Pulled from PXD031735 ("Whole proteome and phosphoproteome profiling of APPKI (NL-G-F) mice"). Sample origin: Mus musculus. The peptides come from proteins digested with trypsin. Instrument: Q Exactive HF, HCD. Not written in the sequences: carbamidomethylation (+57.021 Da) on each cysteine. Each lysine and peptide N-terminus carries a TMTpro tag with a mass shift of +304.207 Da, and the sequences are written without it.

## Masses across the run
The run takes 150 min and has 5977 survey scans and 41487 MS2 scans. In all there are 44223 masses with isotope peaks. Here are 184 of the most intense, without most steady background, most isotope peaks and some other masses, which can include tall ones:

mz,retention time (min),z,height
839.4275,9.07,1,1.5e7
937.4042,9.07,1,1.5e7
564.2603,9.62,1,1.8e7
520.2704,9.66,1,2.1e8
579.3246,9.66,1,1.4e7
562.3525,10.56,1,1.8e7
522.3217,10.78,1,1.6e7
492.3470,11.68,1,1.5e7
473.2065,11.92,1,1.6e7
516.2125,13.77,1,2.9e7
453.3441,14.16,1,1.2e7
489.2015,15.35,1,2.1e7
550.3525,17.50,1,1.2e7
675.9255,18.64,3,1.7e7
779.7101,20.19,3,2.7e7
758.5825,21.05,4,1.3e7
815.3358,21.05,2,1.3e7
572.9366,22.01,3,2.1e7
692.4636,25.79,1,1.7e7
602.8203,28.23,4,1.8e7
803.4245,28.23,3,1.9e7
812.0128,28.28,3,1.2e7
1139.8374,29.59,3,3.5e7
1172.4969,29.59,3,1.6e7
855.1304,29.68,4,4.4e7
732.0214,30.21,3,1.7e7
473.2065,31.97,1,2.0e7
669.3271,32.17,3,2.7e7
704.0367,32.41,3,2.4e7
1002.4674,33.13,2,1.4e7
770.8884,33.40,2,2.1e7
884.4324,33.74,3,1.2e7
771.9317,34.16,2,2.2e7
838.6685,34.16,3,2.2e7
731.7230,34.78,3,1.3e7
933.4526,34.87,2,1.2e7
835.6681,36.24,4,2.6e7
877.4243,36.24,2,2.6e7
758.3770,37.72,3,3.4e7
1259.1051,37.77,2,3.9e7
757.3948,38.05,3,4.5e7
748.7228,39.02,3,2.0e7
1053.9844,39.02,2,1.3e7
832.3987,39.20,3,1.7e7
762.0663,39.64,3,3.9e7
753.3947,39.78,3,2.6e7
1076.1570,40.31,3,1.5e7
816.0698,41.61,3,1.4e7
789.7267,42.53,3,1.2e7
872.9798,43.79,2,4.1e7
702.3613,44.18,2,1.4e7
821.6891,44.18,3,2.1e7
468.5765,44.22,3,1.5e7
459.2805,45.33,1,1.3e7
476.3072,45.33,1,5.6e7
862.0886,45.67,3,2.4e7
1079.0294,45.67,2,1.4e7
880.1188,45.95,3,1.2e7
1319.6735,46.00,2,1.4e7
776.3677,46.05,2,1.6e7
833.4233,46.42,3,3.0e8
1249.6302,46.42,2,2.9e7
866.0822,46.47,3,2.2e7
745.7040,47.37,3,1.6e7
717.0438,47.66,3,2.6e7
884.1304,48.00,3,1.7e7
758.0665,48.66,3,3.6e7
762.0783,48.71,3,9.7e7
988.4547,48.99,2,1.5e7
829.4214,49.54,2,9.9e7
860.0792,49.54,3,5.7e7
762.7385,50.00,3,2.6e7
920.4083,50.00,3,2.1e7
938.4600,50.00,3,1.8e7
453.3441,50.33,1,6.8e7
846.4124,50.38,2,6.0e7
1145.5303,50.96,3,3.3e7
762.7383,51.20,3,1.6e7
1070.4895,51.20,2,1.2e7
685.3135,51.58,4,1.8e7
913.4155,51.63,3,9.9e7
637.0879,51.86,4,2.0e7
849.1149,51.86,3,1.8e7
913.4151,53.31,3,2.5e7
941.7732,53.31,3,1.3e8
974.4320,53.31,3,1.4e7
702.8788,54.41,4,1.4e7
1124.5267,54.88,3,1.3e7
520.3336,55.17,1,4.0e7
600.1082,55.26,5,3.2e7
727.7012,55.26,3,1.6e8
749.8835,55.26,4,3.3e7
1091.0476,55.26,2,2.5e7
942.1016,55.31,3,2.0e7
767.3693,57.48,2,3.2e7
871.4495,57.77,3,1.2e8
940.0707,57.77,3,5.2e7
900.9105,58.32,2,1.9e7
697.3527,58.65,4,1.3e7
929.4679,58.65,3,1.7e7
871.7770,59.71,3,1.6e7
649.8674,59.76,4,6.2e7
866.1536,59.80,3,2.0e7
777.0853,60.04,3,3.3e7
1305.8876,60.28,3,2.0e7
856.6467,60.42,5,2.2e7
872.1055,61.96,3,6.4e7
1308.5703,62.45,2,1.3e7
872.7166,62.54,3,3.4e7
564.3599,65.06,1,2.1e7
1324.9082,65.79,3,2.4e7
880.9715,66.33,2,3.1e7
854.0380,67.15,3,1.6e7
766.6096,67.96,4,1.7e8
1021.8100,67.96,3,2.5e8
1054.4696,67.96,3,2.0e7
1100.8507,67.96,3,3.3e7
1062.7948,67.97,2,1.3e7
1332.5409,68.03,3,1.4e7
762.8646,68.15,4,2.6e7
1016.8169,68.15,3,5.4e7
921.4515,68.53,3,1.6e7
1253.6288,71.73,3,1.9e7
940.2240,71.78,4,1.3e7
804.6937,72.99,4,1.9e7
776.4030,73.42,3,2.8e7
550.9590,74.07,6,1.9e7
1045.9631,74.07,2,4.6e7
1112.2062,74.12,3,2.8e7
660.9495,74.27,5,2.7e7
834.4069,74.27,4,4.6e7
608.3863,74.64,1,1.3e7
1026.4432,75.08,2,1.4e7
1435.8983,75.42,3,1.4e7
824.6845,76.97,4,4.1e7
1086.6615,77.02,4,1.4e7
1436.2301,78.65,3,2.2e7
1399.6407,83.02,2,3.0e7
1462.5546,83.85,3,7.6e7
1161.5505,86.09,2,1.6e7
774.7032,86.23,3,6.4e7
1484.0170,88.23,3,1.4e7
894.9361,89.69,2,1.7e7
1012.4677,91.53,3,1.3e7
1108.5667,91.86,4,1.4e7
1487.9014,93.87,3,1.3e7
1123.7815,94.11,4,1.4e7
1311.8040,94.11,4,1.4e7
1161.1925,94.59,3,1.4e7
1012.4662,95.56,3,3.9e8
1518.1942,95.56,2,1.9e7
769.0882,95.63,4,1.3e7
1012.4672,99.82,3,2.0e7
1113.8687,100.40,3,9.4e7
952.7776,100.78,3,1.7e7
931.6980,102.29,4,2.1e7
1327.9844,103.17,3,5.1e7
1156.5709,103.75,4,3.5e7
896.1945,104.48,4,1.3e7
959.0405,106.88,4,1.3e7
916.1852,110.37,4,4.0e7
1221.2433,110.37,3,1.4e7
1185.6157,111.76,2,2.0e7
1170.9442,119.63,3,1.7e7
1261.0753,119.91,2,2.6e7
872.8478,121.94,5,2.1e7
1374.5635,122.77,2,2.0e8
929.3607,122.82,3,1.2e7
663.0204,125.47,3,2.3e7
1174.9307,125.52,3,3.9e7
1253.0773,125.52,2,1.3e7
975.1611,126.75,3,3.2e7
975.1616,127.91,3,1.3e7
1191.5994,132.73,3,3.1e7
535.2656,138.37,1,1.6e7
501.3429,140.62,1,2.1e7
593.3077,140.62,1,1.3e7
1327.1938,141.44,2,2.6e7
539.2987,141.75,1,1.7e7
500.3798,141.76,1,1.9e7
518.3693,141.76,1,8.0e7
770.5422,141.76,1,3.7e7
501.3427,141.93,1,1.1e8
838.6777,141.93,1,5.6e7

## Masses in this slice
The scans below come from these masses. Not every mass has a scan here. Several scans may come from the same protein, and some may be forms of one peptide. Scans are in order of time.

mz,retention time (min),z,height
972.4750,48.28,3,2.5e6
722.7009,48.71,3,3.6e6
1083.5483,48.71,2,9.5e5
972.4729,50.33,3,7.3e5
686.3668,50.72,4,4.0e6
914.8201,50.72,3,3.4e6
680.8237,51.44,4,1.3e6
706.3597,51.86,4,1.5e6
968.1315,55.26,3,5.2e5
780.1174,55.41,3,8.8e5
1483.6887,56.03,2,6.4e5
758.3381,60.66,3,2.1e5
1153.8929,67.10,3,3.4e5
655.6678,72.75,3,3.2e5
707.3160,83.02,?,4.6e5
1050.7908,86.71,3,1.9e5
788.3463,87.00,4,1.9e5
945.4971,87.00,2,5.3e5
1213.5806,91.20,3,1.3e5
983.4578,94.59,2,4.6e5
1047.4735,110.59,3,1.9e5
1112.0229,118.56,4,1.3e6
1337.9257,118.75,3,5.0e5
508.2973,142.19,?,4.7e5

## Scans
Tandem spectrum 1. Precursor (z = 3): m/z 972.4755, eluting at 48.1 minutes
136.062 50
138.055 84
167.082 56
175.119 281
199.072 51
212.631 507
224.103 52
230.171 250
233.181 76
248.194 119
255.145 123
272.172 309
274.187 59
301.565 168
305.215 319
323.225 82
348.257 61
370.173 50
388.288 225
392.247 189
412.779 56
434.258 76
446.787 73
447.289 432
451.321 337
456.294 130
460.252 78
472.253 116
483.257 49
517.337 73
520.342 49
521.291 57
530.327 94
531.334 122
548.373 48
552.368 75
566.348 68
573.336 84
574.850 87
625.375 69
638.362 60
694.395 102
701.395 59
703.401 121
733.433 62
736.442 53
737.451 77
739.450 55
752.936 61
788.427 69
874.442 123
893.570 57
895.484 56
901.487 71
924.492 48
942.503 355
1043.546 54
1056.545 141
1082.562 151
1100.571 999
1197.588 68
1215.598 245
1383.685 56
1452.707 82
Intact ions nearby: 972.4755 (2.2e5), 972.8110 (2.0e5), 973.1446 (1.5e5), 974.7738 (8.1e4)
Assignments:
mz,ion
175.119,y_1
272.172,y_2
460.252,y_4
573.336,y_5
701.395,y_6
788.427,y_7
942.503,y_9
1043.546,y_10
1100.571,y_11
1215.598,y_12
392.247,b_1
412.779,b_2^2
456.294,b_3^2
255.145,y_2-NH3
924.492,y_9-H2O
1082.562,y_11-H2O
1197.588,y_12-H2O
1383.685,y_14-H3PO4
893.570,b_3-H2O
447.289,b_3-H2O^2
531.334,b_5-H2O^2
574.850,b_6-H3PO4^2
625.375,b_7-H3PO4^2
370.173,int(PGSQ)
483.257,int(PGSQL)
520.342,int(KS)
305.215,intact tag
Sequence: SKSPAS(+79.97)TSS(+79.97)VN(+0.98)GTPGSQLSTPR, 0.85

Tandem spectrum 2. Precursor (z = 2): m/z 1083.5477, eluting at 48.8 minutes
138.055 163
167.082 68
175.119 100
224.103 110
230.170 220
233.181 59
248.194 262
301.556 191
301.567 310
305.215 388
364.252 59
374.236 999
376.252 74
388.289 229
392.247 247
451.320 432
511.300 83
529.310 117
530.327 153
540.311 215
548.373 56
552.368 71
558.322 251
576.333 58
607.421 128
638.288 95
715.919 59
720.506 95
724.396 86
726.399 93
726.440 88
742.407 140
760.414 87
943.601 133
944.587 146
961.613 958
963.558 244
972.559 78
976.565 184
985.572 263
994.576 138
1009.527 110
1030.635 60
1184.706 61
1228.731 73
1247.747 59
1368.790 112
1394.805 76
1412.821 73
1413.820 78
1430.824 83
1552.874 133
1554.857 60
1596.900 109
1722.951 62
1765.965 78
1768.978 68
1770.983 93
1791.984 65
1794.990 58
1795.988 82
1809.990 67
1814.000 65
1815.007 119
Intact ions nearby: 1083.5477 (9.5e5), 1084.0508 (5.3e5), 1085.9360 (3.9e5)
Assignments:
mz,ion
451.320,y_1
607.421,y_2
720.506,y_3
961.613,y_6
943.601,y_6-H2O
944.587,y_6-NH3
1030.635,y_7-H3PO4
1228.731,y_9-H3PO4
1412.821,y_11-H3PO4
1596.900,y_13-H3PO4
558.322,b_3-H3PO4
638.288,b_3-H2O
742.407,b_5-H3PO4
511.300,int(PGSLR)
305.215,intact tag
1413.820,y_11-H3PO4 M+1
Sequence: S(+79.97)PSPSPTS(+79.97)PGSLRK, 0.90; SPS(+79.97)PSPTS(+79.97)PGSLRK, 0.05
Localization is not certain.

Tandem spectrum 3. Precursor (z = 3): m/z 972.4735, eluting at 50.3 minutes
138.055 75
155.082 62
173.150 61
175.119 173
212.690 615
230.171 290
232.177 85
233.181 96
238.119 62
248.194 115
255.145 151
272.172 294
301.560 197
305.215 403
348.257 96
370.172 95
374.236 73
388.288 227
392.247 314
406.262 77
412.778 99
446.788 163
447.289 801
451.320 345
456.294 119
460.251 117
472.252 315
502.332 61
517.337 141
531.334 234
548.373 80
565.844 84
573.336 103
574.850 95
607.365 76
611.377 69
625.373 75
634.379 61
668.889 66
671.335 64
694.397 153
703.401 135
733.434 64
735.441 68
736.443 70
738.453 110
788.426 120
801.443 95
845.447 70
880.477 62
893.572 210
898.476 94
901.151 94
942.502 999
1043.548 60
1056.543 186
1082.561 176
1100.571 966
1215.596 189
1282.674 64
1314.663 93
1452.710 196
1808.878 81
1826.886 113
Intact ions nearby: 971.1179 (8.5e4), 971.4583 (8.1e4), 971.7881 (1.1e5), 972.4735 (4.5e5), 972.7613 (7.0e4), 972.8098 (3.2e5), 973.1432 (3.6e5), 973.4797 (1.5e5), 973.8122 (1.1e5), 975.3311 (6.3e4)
Same precursor as scan 1, but 2 min later. A modification may sit on another residue here, which would move the fragments between the two sites. Recurring here: that scan's y_2, y_4, y_5, y_7, y_9, y_10, y_11 and y_12.
Assignments:
mz,ion
175.119,y_1
272.172,y_2
460.251,y_4
573.336,y_5
788.426,y_7
845.447,y_8
942.502,y_9
1043.548,y_10
1100.571,y_11
1215.596,y_12
1314.663,y_13
392.247,b_1
412.778,b_2^2
255.145,y_2-NH3
1082.561,y_11-H2O
1826.886,y_19-H3PO4
893.572,b_3-H3PO4
447.289,b_3-H3PO4^2
531.334,b_5-H3PO4^2
574.850,b_6-H3PO4^2
155.082,int(PG)
370.172,int(PGSQ)
305.215,intact tag
Sequence: SKS(+79.97)PAST(+79.97)SSVN(+0.98)GTPGSQLSTPR, 0.90

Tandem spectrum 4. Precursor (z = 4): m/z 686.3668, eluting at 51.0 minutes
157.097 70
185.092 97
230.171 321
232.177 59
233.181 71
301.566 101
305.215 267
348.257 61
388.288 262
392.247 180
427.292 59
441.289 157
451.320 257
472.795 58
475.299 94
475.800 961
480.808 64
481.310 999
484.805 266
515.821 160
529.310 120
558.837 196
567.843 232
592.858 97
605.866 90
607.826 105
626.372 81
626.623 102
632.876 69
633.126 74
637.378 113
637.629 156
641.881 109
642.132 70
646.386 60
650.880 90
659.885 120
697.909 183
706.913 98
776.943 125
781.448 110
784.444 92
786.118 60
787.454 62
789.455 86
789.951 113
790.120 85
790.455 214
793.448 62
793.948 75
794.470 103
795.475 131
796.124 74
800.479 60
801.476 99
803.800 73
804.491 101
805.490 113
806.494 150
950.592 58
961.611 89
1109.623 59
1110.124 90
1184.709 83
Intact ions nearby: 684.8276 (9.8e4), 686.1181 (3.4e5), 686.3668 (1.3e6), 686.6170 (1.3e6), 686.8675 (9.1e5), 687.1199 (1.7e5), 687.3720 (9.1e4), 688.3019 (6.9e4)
Assignments:
mz,ion
451.320,y_1
961.611,y_6
481.310,y_6^2
392.247,b_1
441.289,b_3^2
484.805,b_4^2
472.795,y_6-NH3^2
515.821,y_7-H3PO4^2
706.913,y_11-H3PO4^2
950.592,b_4-H2O
475.800,b_4-H2O^2
567.843,b_6-H3PO4^2
607.826,b_6-H2O^2
659.885,b_8-H3PO4^2
157.097,int(SP-CO)
185.092,int(SP)
305.215,intact tag
Sequence: SGKSPS(+79.97)PSPTS(+79.97)PGSLRK, 0.55; SGKS(+79.97)PSPSPTS(+79.97)PGSLRK, 0.40
Localization is not certain.

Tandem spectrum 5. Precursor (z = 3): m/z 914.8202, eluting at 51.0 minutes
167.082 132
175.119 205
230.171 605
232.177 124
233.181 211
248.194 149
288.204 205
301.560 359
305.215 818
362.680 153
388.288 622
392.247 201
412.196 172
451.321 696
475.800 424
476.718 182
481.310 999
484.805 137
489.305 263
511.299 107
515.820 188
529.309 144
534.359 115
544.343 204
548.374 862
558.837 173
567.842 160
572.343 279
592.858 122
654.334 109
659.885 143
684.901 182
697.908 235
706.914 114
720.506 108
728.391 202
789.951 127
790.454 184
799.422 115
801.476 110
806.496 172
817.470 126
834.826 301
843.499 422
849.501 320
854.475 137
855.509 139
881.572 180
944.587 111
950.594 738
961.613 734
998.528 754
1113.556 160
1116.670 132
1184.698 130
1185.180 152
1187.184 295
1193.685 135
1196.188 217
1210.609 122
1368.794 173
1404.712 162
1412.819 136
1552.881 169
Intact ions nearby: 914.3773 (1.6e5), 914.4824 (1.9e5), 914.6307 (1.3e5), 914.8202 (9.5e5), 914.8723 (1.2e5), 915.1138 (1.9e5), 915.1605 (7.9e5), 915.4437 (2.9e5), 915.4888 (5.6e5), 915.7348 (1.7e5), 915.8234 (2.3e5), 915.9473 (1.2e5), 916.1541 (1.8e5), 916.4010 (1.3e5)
Compared with scan 2, this peptide measures about 576.36 Da heavier. Shared peaks include that scan's y_1, y_3 and y_6.
Assignments:
mz,ion
451.321,y_1
720.506,y_3
961.613,y_6
481.310,y_6^2
799.422,y_12^2
392.247,b_1
881.572,b_3
944.587,y_6-NH3
515.820,y_7-H3PO4^2
1412.819,y_11-H3PO4
706.914,y_11-H3PO4^2
950.594,b_4-H3PO4
475.800,b_4-H3PO4^2
567.842,b_6-H3PO4^2
659.885,b_8-H3PO4^2
511.299,int(PGSLR)
305.215,intact tag
Sequence: SGKS(+79.97)PSPSPTS(+79.97)PGSLRK, 0.90; SGKSPS(+79.97)PSPTS(+79.97)PGSLRK, 0.10
Localization is not certain.

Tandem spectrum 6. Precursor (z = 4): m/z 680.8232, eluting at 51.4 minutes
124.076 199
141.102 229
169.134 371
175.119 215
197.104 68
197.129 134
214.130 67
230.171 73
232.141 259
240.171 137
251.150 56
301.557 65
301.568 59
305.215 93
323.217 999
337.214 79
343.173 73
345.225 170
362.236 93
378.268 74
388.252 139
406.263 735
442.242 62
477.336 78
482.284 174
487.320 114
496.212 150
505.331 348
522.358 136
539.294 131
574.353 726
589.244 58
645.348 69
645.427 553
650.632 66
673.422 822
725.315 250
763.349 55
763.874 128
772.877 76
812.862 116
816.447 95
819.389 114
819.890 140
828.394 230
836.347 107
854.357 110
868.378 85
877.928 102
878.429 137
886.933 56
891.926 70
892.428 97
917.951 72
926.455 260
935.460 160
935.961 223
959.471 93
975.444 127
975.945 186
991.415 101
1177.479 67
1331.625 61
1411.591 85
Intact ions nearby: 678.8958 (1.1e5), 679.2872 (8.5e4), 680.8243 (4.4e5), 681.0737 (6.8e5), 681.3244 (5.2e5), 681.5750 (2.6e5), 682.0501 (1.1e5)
Assignments:
mz,ion
175.119,y_1
232.141,y_2
345.225,y_3
482.284,y_4
725.315,y_5
854.357,y_6
991.415,y_7
496.212,y_7^2
1177.479,y_9
589.244,y_9^2
1411.591,y_11
812.862,y_13^2
975.444,y_16^2
650.632,y_16^3
406.263,b_1
505.331,b_2
214.130,y_2-H2O
836.347,y_6-H2O
868.378,y_14-H2O^2
487.320,b_2-H2O
574.353,b_3-H3PO4
673.422,b_4-H3PO4
816.447,b_13-H3PO4^2
378.268,a_1
477.336,a_2
169.134,int(VP-CO)
197.129,int(VP)
251.150,int(HL)
343.173,int(EGR)
442.242,int(VEGR)
539.294,int(PVEGR)
305.215,intact tag
975.945,y_16^2 M+1
Sequence: TVS(+79.97)VPVEGRPHGEHEY(+79.97)HLGR, 0.99

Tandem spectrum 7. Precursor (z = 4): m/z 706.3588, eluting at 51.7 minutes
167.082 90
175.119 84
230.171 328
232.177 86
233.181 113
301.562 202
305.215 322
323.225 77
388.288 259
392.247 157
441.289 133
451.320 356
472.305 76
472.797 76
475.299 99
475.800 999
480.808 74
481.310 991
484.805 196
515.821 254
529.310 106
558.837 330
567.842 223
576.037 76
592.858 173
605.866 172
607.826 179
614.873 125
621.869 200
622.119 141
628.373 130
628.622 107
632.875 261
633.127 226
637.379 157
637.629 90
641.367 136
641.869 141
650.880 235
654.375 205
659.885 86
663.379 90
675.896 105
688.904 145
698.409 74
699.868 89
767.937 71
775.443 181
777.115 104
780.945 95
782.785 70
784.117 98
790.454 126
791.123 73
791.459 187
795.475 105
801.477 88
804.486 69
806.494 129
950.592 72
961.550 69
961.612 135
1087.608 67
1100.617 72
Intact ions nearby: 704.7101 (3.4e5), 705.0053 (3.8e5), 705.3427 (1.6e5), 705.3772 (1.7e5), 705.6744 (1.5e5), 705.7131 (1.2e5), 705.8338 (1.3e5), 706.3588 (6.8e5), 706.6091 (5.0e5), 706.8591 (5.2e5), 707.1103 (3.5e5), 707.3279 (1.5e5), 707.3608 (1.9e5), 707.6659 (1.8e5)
Assignments:
mz,ion
451.320,y_1
961.612,y_6
481.310,y_6^2
392.247,b_1
441.289,b_3^2
472.305,y_6-H2O^2
472.797,y_6-NH3^2
515.821,y_7-H3PO4^2
614.873,y_9-H3PO4^2
950.592,b_4-H3PO4
475.800,b_4-H3PO4^2
567.842,b_6-H3PO4^2
607.826,b_6-H2O^2
699.868,b_8-H3PO4^2
305.215,intact tag
Sequence: SGKS(+79.97)PSPS(+79.97)PTS(+79.97)PGSLRK, 0.35; SGKS(+79.97)PS(+79.97)PSPTS(+79.97)PGSLRK, 0.35; SGKSPS(+79.97)PS(+79.97)PTS(+79.97)PGSLRK, 0.20
Localization is not certain.

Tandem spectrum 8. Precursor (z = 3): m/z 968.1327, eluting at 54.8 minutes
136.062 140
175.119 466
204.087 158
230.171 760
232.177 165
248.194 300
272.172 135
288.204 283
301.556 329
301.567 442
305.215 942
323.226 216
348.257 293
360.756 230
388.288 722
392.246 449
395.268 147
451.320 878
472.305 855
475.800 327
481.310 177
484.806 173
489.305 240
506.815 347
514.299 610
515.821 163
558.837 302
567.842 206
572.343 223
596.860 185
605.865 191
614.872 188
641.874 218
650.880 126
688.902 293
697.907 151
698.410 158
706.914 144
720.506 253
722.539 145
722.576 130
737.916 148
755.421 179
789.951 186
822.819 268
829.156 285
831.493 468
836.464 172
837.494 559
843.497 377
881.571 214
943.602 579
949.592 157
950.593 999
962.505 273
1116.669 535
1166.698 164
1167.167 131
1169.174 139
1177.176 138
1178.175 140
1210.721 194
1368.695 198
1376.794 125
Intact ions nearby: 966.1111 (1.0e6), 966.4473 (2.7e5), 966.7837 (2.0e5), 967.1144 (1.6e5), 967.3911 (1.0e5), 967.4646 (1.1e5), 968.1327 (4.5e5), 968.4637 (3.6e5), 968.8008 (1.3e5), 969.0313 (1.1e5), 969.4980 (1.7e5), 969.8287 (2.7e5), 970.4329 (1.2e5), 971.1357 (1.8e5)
Against scan 5, this peptide measures about 159.94 Da heavier. Recurring here: scan 5's b_1, b_3, y_1 and y_3.
Assignments:
mz,ion
451.320,y_1
720.506,y_3
360.756,y_3^2
392.246,b_1
881.571,b_3
395.268,y_4-H3PO4^2
943.602,y_6-H3PO4
472.305,y_6-H3PO4^2
515.821,y_7-H3PO4^2
614.872,y_9-H3PO4^2
950.593,b_4-H3PO4
475.800,b_4-H3PO4^2
305.215,intact tag
Sequence: SGKS(+79.97)PS(+79.97)PS(+79.97)PTSPGS(+79.97)LRK, 0.60; SGKS(+79.97)PSPS(+79.97)PTS(+79.97)PGS(+79.97)LRK, 0.10; SGKS(+79.97)PSPS(+79.97)PT(+79.97)SPGS(+79.97)LRK, 0.10; SGKS(+79.97)PSPSPT(+79.97)S(+79.97)PGS(+79.97)LRK, 0.05
Localization is not certain.

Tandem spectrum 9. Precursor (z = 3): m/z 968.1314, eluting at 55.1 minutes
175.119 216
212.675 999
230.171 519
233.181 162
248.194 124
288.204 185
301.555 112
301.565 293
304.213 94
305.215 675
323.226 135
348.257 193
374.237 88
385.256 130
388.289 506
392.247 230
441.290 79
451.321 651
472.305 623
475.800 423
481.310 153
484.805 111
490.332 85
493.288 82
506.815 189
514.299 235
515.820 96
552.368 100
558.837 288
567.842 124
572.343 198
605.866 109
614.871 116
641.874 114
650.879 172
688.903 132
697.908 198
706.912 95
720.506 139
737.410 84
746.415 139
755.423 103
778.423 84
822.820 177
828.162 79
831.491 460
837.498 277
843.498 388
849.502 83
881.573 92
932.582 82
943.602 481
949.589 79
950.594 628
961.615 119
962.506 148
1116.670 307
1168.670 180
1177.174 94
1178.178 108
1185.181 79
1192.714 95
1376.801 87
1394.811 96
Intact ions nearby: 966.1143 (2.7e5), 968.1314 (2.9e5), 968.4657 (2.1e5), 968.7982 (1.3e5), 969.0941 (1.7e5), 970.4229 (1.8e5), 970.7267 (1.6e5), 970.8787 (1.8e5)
Assignments:
mz,ion
451.321,y_1
304.213,y_2^2
720.506,y_3
961.615,y_6
481.310,y_6^2
392.247,b_1
881.573,b_3
441.290,b_3^2
943.602,y_6-H2O
472.305,y_6-H2O^2
515.820,y_7-H3PO4^2
614.871,y_9-H3PO4^2
950.594,b_4-H3PO4
475.800,b_4-H3PO4^2
305.215,intact tag
Sequence: SGKS(+79.97)PS(+79.97)PS(+79.97)PTS(+79.97)PGSLRK, 0.35; SGKS(+79.97)PS(+79.97)PS(+79.97)PTSPGS(+79.97)LRK, 0.30; SGKS(+79.97)PSPS(+79.97)PT(+79.97)S(+79.97)PGSLRK, 0.10; SGKS(+79.97)PSPS(+79.97)PTS(+79.97)PGS(+79.97)LRK, 0.05
Localization is not certain.

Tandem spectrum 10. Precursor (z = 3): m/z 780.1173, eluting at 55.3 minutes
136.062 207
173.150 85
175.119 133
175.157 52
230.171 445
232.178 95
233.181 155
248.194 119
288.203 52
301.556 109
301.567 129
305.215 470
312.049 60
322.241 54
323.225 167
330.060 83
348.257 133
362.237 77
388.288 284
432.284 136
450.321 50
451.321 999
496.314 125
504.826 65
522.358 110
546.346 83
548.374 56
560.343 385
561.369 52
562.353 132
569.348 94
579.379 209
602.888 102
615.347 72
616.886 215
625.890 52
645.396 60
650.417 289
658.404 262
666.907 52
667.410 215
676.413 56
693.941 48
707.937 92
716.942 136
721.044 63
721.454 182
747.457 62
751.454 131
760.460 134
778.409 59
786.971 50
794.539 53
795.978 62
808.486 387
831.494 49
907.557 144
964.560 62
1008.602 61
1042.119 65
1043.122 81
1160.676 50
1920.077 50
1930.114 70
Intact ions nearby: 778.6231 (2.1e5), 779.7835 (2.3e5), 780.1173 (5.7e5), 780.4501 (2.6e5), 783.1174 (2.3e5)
Assignments:
mz,ion
451.321,y_1
579.379,y_2
650.417,y_3
721.454,y_4
808.486,y_5
907.557,y_6
1008.602,y_7
362.237,b_1
794.539,b_2
561.369,y_2-H2O
562.353,y_2-NH3
432.284,b_3-H3PO4^2
496.314,b_4-H3PO4^2
560.343,b_5-H3PO4^2
616.886,b_6-H3PO4^2
667.410,b_7-H3PO4^2
716.942,b_8-H3PO4^2
760.460,b_9-H3PO4^2
795.978,b_10-H3PO4^2
831.494,b_11-H3PO4^2
747.457,precursor-H3PO4^3
305.215,intact tag
Sequence: GKS(+79.97)QQLTVSAAQK, 0.99

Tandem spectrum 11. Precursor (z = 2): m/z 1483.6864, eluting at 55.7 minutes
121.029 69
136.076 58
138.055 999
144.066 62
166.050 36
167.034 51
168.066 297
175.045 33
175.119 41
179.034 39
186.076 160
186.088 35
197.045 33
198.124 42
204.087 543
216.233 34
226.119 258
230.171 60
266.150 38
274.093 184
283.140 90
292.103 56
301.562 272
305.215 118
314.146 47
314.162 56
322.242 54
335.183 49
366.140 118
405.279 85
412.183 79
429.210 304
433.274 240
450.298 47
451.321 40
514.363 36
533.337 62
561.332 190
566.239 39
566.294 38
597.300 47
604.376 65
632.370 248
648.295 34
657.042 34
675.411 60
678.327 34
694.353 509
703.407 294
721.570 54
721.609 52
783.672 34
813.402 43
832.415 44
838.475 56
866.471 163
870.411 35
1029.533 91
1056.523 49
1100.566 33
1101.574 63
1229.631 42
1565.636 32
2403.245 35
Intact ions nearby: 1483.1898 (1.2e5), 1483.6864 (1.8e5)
Assignments:
mz,ion
429.210,y_4
597.300,y_6
694.353,y_7
1056.523,y_10
433.274,b_1
561.332,b_2
632.370,b_3
703.407,b_4
866.471,b_5
1029.533,b_6
1100.566,b_7
186.088,y_2-H2O
314.146,y_3-H2O
412.183,y_4-NH3
405.279,a_1
533.337,a_2
604.376,a_3
675.411,a_4
838.475,a_5
266.150,int(PPA)
283.140,int(PQG)
136.076,immonium Y
305.215,intact tag
1101.574,b_7 M+1
Sequence: QQAAYYAQTS(+79.97)PQGMPQHPPAPQGQ isolated at M+1, 0.45; QQAAYYAQT(+79.97)SPQGMPQHPPAPQGQ isolated at M+1, 0.35; QQAAYYAQ(+0.98)T(+79.97)SPQGMPQHPPAPQGQ, 0.05

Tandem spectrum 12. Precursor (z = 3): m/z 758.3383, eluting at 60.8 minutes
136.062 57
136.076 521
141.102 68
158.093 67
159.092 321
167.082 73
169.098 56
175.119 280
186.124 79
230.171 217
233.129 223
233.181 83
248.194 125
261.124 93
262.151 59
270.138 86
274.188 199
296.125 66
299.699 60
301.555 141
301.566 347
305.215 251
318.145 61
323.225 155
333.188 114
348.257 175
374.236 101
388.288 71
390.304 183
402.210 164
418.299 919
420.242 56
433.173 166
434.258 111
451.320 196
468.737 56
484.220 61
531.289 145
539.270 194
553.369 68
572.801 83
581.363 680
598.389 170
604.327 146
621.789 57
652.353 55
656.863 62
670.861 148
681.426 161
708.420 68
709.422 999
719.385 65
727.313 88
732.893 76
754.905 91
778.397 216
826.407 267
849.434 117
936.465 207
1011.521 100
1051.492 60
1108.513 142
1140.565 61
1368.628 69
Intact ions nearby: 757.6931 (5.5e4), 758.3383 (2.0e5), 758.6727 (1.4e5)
Assignments:
mz,ion
175.119,y_1
262.151,y_2
333.188,y_3
418.299,b_1
581.363,b_2
709.422,b_3
158.093,y_1-NH3
402.210,y_4-H3PO4
539.270,y_5-H3PO4
270.138,y_5-H3PO4^2
652.353,y_6-H3PO4
390.304,a_1
553.369,a_2
681.426,a_3
233.129,int(PY-CO)
261.124,int(PY)
318.145,int(PYG)
433.173,int(PYGD)
136.076,immonium Y
305.215,intact tag
Sequence: LYQPYGDSAGS(+79.97)LHS(+79.97)ASR, 0.60; LYQPY(+79.97)GDSAGSLHS(+79.97)ASR, 0.25; LYQPYGDS(+79.97)AGSLHS(+79.97)ASR, 0.15
Localization is not certain.

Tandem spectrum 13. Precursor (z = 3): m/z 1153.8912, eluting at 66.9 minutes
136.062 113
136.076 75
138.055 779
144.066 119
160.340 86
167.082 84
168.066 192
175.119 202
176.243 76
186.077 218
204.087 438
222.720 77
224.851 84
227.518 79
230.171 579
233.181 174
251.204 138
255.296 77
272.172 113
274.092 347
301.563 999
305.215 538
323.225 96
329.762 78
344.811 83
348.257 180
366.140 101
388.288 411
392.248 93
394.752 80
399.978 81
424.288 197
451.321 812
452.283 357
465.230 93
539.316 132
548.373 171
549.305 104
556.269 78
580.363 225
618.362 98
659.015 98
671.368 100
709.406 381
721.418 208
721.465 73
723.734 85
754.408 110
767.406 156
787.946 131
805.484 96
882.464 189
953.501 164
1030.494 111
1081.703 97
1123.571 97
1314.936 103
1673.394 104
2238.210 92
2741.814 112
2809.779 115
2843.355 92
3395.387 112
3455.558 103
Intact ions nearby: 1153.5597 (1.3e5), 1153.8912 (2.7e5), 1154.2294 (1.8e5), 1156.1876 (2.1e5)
Assignments:
mz,ion
451.321,y_1
580.363,y_2
709.406,y_3
452.283,b_1
539.316,b_2
754.408,b_4
882.464,b_5
953.501,b_6
1123.571,b_8-H2O
424.288,a_1
305.215,intact tag
Sequence: FSSQQASTKQSNAS(+79.97)S(+79.97)DVEVEEK isolated at M+1, 0.15; FSSQQAS(+79.97)TKQSNASS(+79.97)DVEVEEK isolated at M+1, 0.10; FSSQQAS(+79.97)TKQSNAS(+79.97)SDVEVEEK isolated at M+1, 0.10; FSSQQASTKQS(+79.97)NASS(+79.97)DVEVEEK isolated at M+1, 0.10
Localization is not certain.

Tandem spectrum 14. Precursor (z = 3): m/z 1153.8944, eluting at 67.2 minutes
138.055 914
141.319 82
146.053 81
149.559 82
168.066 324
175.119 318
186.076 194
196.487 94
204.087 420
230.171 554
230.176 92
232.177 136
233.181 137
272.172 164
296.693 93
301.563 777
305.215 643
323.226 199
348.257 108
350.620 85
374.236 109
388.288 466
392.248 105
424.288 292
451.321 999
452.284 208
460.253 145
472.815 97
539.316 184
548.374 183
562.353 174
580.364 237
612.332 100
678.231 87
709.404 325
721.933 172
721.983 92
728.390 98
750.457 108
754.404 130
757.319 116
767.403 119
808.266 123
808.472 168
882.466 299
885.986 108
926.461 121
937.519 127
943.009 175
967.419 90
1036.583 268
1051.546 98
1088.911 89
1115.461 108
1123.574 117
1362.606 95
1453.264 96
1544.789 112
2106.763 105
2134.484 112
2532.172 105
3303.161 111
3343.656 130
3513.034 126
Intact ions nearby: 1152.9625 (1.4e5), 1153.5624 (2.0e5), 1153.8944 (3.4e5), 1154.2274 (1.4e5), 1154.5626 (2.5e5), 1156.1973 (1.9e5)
Assignments:
mz,ion
451.321,y_1
580.364,y_2
709.404,y_3
808.472,y_4
937.519,y_5
1036.583,y_6
452.284,b_1
539.316,b_2
754.404,b_4
882.466,b_5
562.353,y_2-H2O
460.253,y_5-H2O^2
1123.574,b_8-H3PO4
885.986,b_11-H3PO4^2
926.461,b_11-NH3^2
943.009,b_12-H3PO4^2
424.288,a_1
305.215,intact tag
Sequence: FSSQQAS(+79.97)TKQSNASS(+79.97)DVEVEEK isolated at M+1, 0.25; FSSQQAS(+79.97)TKQSNAS(+79.97)SDVEVEEK isolated at M+1, 0.25; FSSQQASTKQS(+79.97)NASS(+79.97)DVEVEEK isolated at M+1, 0.15; FSSQQASTKQS(+79.97)NAS(+79.97)SDVEVEEK isolated at M+1, 0.10
Localization is not certain.

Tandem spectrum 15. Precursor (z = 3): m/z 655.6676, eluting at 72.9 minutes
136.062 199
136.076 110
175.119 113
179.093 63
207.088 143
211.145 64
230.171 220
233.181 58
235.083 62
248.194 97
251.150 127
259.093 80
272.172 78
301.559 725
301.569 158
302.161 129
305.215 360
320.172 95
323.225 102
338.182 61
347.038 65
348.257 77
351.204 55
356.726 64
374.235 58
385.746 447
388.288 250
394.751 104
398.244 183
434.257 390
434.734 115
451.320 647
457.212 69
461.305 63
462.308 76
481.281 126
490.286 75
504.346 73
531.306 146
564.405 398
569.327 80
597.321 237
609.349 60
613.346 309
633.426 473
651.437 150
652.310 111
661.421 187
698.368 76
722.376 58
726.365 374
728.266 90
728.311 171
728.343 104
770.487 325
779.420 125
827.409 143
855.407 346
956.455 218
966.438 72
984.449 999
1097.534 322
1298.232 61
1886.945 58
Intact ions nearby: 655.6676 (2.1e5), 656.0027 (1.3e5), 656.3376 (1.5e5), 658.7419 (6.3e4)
Assignments:
mz,ion
451.320,y_1
564.405,y_2
434.734,y_4^2
434.257,b_1
597.321,b_2
726.365,b_3
855.407,b_4
984.449,b_5
1097.534,b_6
633.426,y_3-H3PO4
770.487,y_4-H3PO4
385.746,y_4-H3PO4^2
966.438,b_5-H2O
652.310,b_8-H3PO4^2
569.327,a_2
698.368,a_3
827.409,a_4
956.455,a_5
251.150,int(IH)
259.093,int(EE)
136.076,immonium Y
305.215,intact tag
Sequence: EYEEEIHS(+79.97)LK, 0.99

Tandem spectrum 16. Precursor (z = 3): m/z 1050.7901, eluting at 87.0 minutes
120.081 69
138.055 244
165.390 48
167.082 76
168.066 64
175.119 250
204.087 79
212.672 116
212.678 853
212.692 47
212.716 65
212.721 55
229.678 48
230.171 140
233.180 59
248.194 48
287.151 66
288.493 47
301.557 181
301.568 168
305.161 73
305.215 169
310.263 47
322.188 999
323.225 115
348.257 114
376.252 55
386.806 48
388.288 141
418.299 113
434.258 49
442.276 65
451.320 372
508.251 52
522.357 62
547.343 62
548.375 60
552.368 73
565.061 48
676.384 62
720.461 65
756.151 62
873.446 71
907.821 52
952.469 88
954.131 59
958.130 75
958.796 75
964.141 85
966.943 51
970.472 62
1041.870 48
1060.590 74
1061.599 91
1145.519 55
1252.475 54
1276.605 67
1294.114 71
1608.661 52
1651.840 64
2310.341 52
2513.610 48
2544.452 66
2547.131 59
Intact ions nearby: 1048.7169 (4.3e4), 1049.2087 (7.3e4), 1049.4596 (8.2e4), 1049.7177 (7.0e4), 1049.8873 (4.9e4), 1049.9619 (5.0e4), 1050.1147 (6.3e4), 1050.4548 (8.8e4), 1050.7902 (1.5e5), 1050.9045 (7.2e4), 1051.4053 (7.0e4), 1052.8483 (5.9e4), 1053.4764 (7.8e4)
Assignments:
mz,ion
175.119,y_1
322.188,y_2
508.251,y_4
418.299,b_1
547.343,b_2
676.384,b_3
1060.590,b_6
305.161,y_2-NH3
907.821,y_14-H2O^2
120.081,immonium F
305.215,intact tag
1061.599,b_6 M+1
Sequence: LEELRDGAES(+79.97)SRDS(+79.97)M(+15.99)EINEADFR isolated at M+1, 0.35; LEELRDGAESS(+79.97)RDS(+79.97)M(+15.99)EINEADFR isolated at M+1, 0.30; LEELRDGAES(+79.97)S(+79.97)RDSM(+15.99)EINEADFR isolated at M+1, 0.25
Localization is not certain.

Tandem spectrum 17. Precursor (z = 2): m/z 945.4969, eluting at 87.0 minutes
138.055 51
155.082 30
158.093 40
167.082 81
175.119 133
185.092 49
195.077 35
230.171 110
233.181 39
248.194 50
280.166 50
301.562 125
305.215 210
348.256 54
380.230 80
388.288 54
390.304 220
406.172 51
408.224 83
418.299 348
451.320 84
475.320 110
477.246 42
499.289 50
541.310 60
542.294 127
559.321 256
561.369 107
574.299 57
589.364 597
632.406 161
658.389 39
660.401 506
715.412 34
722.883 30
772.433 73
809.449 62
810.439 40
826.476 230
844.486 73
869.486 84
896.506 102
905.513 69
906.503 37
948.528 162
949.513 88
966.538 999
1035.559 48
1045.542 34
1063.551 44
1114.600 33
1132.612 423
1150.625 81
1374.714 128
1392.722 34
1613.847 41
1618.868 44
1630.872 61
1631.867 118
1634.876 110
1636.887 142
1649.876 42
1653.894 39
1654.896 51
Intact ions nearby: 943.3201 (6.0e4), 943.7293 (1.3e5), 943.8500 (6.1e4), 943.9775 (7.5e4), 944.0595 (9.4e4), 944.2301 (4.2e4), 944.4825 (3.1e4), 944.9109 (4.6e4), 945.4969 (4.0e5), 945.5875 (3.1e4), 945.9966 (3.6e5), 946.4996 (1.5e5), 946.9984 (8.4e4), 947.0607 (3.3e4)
Assignments:
mz,ion
175.119,y_1
559.321,y_5
658.389,y_6
715.412,y_7
772.433,y_8
869.486,y_9
966.538,y_10
418.299,b_1
475.320,b_2
589.364,b_3
660.401,b_4
158.093,y_1-NH3
541.310,y_5-H2O
542.294,y_5-NH3
948.528,y_10-H2O
949.513,y_10-NH3
1035.559,y_11-H3PO4
1132.612,y_12-H3PO4
1374.714,y_15-H3PO4
826.476,b_6-H3PO4
390.304,a_1
561.369,a_3
632.406,a_4
896.506,precursor-H3PO4^2
155.082,int(PG)
167.082,int(PS-H2O)
185.092,int(PS)
408.224,int(PPGGV)
305.215,intact tag
Sequence: LGNAPS(+79.97)PPGGVPSLSR, 0.99

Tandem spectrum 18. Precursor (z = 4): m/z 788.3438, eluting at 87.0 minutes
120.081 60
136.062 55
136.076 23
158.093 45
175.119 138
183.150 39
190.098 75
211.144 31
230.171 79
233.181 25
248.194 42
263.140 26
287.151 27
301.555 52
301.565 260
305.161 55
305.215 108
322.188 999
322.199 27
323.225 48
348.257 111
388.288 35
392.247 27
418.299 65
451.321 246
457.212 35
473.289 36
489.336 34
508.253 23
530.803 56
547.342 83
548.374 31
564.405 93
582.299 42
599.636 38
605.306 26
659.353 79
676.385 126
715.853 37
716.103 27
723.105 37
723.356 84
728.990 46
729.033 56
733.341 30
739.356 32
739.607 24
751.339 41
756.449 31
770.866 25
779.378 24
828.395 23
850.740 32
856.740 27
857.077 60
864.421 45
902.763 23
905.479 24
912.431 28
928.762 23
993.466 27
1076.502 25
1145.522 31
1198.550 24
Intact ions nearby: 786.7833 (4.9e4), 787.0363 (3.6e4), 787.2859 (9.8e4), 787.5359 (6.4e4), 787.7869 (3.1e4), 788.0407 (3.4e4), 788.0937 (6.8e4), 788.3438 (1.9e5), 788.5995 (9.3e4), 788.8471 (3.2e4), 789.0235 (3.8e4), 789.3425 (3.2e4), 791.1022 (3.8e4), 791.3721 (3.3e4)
Assignments:
mz,ion
175.119,y_1
322.188,y_2
508.253,y_4
751.339,y_6
864.421,y_7
993.466,y_8
418.299,b_1
547.342,b_2
676.385,b_3
473.289,b_5^2
530.803,b_6^2
659.353,b_9^2
158.093,y_1-NH3
305.161,y_2-NH3
1076.502,y_9-CH4SO
120.081,immonium F
305.215,intact tag
Sequence: LEELRDGAESS(+79.97)RDS(+79.97)M(+15.99)EINEADFR isolated at M+1, 0.35; LEELRDGAES(+79.97)S(+79.97)RDSM(+15.99)EINEADFR isolated at M+1, 0.30; LEELRDGAES(+79.97)SRDS(+79.97)M(+15.99)EINEADFR isolated at M+1, 0.30
Localization is not certain.

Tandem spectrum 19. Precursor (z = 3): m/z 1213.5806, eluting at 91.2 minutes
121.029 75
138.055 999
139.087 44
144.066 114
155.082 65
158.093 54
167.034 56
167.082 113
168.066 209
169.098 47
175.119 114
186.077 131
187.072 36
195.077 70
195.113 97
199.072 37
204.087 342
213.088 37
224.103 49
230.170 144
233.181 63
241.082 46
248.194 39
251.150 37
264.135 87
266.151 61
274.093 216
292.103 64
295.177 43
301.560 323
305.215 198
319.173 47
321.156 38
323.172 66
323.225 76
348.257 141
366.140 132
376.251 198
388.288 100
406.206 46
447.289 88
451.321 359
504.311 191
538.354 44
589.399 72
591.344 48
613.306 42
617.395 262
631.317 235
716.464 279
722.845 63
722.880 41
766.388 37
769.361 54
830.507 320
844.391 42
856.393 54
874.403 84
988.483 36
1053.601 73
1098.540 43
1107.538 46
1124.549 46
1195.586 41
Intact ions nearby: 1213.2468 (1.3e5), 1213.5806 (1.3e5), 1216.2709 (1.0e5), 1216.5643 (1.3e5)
Assignments:
mz,ion
175.119,y_1
319.173,y_3
406.206,y_4
631.317,y_6
376.251,b_1
447.289,b_2
504.311,b_3
617.395,b_4
716.464,b_5
830.507,b_6
158.093,y_1-NH3
613.306,y_6-H2O
874.403,y_9-H3PO4
1124.549,y_11-H3PO4
1053.601,b_9-H3PO4
348.257,a_1
589.399,a_4
305.215,intact tag
Sequence: AAGLVNPGS(+79.97)PPPPTQQNQYIHISSS(+79.97)PQSSGR isolated at M+2, 0.55; AAGLVNPGS(+79.97)PPPPTQQNQYIHIS(+79.97)SSPQSSGR isolated at M+2, 0.10; AAGLVNPGSPPPPTQQNQY(+79.97)IHISSS(+79.97)PQSSGR isolated at M+2, 0.10; AAGLVNPGS(+79.97)PPPPTQQNQYIHISS(+79.97)SPQSSGR isolated at M+2, 0.05
Localization is not certain.

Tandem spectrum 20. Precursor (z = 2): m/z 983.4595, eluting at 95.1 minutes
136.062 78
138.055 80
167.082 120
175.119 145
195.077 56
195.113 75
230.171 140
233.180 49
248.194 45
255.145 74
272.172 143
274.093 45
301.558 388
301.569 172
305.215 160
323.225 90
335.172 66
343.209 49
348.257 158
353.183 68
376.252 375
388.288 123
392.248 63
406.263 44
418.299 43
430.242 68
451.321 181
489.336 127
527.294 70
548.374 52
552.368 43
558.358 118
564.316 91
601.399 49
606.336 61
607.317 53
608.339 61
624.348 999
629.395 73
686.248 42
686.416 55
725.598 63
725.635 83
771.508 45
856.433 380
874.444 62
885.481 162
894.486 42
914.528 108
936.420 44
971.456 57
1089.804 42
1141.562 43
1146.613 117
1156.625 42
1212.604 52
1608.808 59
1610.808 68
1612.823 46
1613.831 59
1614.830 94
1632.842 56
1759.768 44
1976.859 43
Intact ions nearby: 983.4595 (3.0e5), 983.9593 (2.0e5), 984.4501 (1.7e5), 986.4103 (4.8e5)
Assignments:
mz,ion
175.119,y_1
272.172,y_2
343.209,y_3
430.242,y_4
527.294,y_5
624.348,y_6
376.252,b_1
489.336,b_2
255.145,y_2-NH3
606.336,y_6-H2O
607.317,y_6-NH3
856.433,y_8-H3PO4
971.456,y_9-H3PO4
1141.562,y_11-H3PO4
1212.604,y_12-H3PO4
558.358,b_3-H3PO4
629.395,b_4-H3PO4
686.416,b_5-H3PO4
914.528,b_7-H3PO4
348.257,a_1
195.113,int(PP)
353.183,int(PPSA)
305.215,intact tag
Sequence: ALS(+79.97)AGLDYS(+79.97)PPSAPR, 0.99

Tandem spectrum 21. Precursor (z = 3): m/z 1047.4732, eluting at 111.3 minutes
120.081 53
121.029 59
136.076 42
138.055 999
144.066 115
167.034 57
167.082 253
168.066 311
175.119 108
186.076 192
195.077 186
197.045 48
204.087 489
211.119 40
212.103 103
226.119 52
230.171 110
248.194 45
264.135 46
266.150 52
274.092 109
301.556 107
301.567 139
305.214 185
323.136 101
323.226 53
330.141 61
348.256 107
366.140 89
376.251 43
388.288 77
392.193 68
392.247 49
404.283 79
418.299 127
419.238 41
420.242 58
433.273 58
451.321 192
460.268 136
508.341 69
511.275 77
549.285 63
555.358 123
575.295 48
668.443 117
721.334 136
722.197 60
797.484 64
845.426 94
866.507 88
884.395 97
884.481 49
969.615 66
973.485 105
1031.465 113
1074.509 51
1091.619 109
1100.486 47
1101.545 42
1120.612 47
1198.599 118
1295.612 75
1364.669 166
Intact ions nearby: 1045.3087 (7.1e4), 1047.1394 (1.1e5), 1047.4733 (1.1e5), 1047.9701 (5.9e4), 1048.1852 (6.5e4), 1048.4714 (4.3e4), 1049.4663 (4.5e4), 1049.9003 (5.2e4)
Assignments:
mz,ion
175.119,y_1
460.268,y_3
575.295,y_4
845.426,y_7
973.485,y_9
1101.545,y_10
1198.599,y_11
418.299,b_1
555.358,b_2
668.443,b_3
797.484,b_4
1364.669,y_13-H3PO4
866.507,b_5-H3PO4
1091.619,b_7-H3PO4
305.214,intact tag
Sequence: LHLES(+79.97)PQPS(+79.97)PQPS(+79.97)PQGAGNVDVWR, 0.95

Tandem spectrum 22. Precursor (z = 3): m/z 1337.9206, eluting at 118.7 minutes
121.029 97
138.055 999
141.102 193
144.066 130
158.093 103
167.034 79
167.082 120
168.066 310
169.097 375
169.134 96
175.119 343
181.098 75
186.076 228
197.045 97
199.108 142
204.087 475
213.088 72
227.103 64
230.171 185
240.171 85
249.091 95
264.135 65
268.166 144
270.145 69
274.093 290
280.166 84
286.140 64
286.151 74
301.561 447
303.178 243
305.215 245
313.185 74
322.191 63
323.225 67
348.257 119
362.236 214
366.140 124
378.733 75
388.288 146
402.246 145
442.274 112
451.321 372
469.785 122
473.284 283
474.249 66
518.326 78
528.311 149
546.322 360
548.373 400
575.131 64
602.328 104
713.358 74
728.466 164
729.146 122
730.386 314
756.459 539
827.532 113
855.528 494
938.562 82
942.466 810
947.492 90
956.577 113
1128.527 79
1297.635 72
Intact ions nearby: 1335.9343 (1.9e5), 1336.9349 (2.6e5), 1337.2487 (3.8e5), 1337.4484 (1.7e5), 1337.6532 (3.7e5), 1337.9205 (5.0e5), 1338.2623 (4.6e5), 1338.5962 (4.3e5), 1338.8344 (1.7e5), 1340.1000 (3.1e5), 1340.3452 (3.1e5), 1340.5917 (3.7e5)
Assignments: none
Sequence: not identified

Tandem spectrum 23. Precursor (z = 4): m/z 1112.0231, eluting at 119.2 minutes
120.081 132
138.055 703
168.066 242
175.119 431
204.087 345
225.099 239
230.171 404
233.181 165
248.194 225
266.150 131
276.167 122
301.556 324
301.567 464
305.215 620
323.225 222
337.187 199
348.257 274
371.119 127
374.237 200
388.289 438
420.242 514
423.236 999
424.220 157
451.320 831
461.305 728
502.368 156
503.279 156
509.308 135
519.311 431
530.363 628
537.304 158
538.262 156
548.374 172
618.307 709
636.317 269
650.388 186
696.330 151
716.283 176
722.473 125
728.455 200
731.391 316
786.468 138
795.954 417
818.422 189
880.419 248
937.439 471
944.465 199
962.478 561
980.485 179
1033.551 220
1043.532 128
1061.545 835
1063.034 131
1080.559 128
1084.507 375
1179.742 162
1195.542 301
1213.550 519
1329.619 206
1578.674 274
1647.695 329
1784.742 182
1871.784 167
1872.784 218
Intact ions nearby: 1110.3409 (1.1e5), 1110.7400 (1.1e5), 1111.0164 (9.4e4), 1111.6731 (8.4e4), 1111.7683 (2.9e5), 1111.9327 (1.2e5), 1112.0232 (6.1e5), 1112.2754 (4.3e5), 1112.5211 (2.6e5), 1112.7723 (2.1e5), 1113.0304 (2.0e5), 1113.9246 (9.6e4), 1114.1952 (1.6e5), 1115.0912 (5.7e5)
Assignments:
mz,ion
175.119,y_1
276.167,y_2
423.236,y_3
538.262,y_4
696.330,y_6
880.419,y_8
937.439,y_9
1084.507,y_10
1213.550,y_11
1578.674,y_14
716.283,b_3
1195.542,y_11-H2O
1647.695,y_15-H3PO4
1784.742,y_16-H3PO4
1871.784,y_17-H3PO4
1329.619,y_25-H3PO4^2
503.279,b_2-H3PO4
618.307,b_3-H3PO4
731.391,b_4-H3PO4
818.422,b_5-H3PO4
962.478,b_7-H3PO4
1061.545,b_8-H3PO4
795.954,b_10-H3PO4^2
225.099,int(HS)
266.150,int(PPA)
337.187,int(PPAA)
424.220,int(PPAAS)
502.368,int(PK-CO)
530.363,int(PK)
537.304,int(PPAASI)
120.081,immonium F
305.215,intact tag
1872.784,y_17-H3PO4 M+1
Sequence: S(+79.97)EDLSSGVPKPPAASILHSHS(+79.97)YSDEFGPSGTDFTR isolated at M+1, 0.90

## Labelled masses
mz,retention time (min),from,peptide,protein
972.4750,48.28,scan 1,SKSPAS(+79.97)TSS(+79.97)VN(+0.98)GTPGSQLSTPR,Dclk1
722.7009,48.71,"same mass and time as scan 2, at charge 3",S(+79.97)PSPSPTS(+79.97)PGSLRK (site uncertain),Dclk1
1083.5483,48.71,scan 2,S(+79.97)PSPSPTS(+79.97)PGSLRK (site uncertain),Dclk1
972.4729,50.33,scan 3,SKS(+79.97)PAST(+79.97)SSVN(+0.98)GTPGSQLSTPR,Dclk1
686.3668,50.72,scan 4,SGKSPS(+79.97)PSPTS(+79.97)PGSLRK (site uncertain),Dclk1
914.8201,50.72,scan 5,SGKS(+79.97)PSPSPTS(+79.97)PGSLRK (site uncertain),Dclk1
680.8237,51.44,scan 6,TVS(+79.97)VPVEGRPHGEHEY(+79.97)HLGR,Syngap1
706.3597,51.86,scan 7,SGKS(+79.97)PSPS(+79.97)PTS(+79.97)PGSLRK (site uncertain),Dclk1
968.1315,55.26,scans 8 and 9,SGKS(+79.97)PS(+79.97)PS(+79.97)PTSPGS(+79.97)LRK (site uncertain),Dclk1
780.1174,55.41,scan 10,GKS(+79.97)QQLTVSAAQK,Syngap1
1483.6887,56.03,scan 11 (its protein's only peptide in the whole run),QQAAYYAQTS(+79.97)PQGMPQHPPAPQGQ isolated at M+1 (modification uncertain),Fubp1 (rests on one peptide)
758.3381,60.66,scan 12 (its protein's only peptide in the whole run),LYQPYGDSAGS(+79.97)LHS(+79.97)ASR (site uncertain),Celsr2 (rests on one peptide)
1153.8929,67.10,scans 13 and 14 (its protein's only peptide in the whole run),FSSQQAS(+79.97)TKQSNASS(+79.97)DVEVEEK isolated at M+1 (only a guess),"Psip1, if the peptide is right (rests on one peptide)"
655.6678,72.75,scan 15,EYEEEIHS(+79.97)LK,Syngap1
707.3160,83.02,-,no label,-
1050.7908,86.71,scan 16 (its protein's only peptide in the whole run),LEELRDGAES(+79.97)SRDS(+79.97)M(+15.99)EINEADFR isolated at M+1 (site uncertain),Arfgef3 (rests on one peptide)
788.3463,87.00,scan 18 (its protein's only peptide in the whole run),LEELRDGAESS(+79.97)RDS(+79.97)M(+15.99)EINEADFR isolated at M+1 (site uncertain),Arfgef3 (rests on one peptide)
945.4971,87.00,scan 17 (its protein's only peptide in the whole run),LGNAPS(+79.97)PPGGVPSLSR,Tmem74b (rests on one peptide)
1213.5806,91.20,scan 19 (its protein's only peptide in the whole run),AAGLVNPGS(+79.97)PPPPTQQNQYIHISSS(+79.97)PQSSGR isolated at M+2 (site uncertain),Atxn1 (rests on one peptide)
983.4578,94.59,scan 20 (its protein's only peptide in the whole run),ALS(+79.97)AGLDYS(+79.97)PPSAPR,Atxn1 (rests on one peptide)
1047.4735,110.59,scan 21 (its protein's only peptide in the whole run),LHLES(+79.97)PQPS(+79.97)PQPS(+79.97)PQGAGNVDVWR,Cdc42ep2 (rests on one peptide)
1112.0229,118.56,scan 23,S(+79.97)EDLSSGVPKPPAASILHSHS(+79.97)YSDEFGPSGTDFTR isolated at M+1,Syngap1
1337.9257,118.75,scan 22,no label,-
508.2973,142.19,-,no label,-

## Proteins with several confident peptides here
- Scans 1, 2, 3, 4, 5, 7, 8 and 9: 3 peptides of Serine/threonine-protein kinase DCLK1 (Dclk1, Q9JLM8). These scans cover residues 305-343 of its 756 residues.
- Scans 6, 10, 15 and 23: 4 peptides of Ras/Rap GTPase-activating protein SynGAP (Syngap1, F6SEU4). These scans cover residues 85-104, 985-1019, 1068-1080 and 1194-1203 of its 1340 residues.
- Scans 19 and 20: 2 peptides of Ataxin-1 (Atxn1, P54254). These scans cover residues 79-93 and 205-235 of its 791 residues.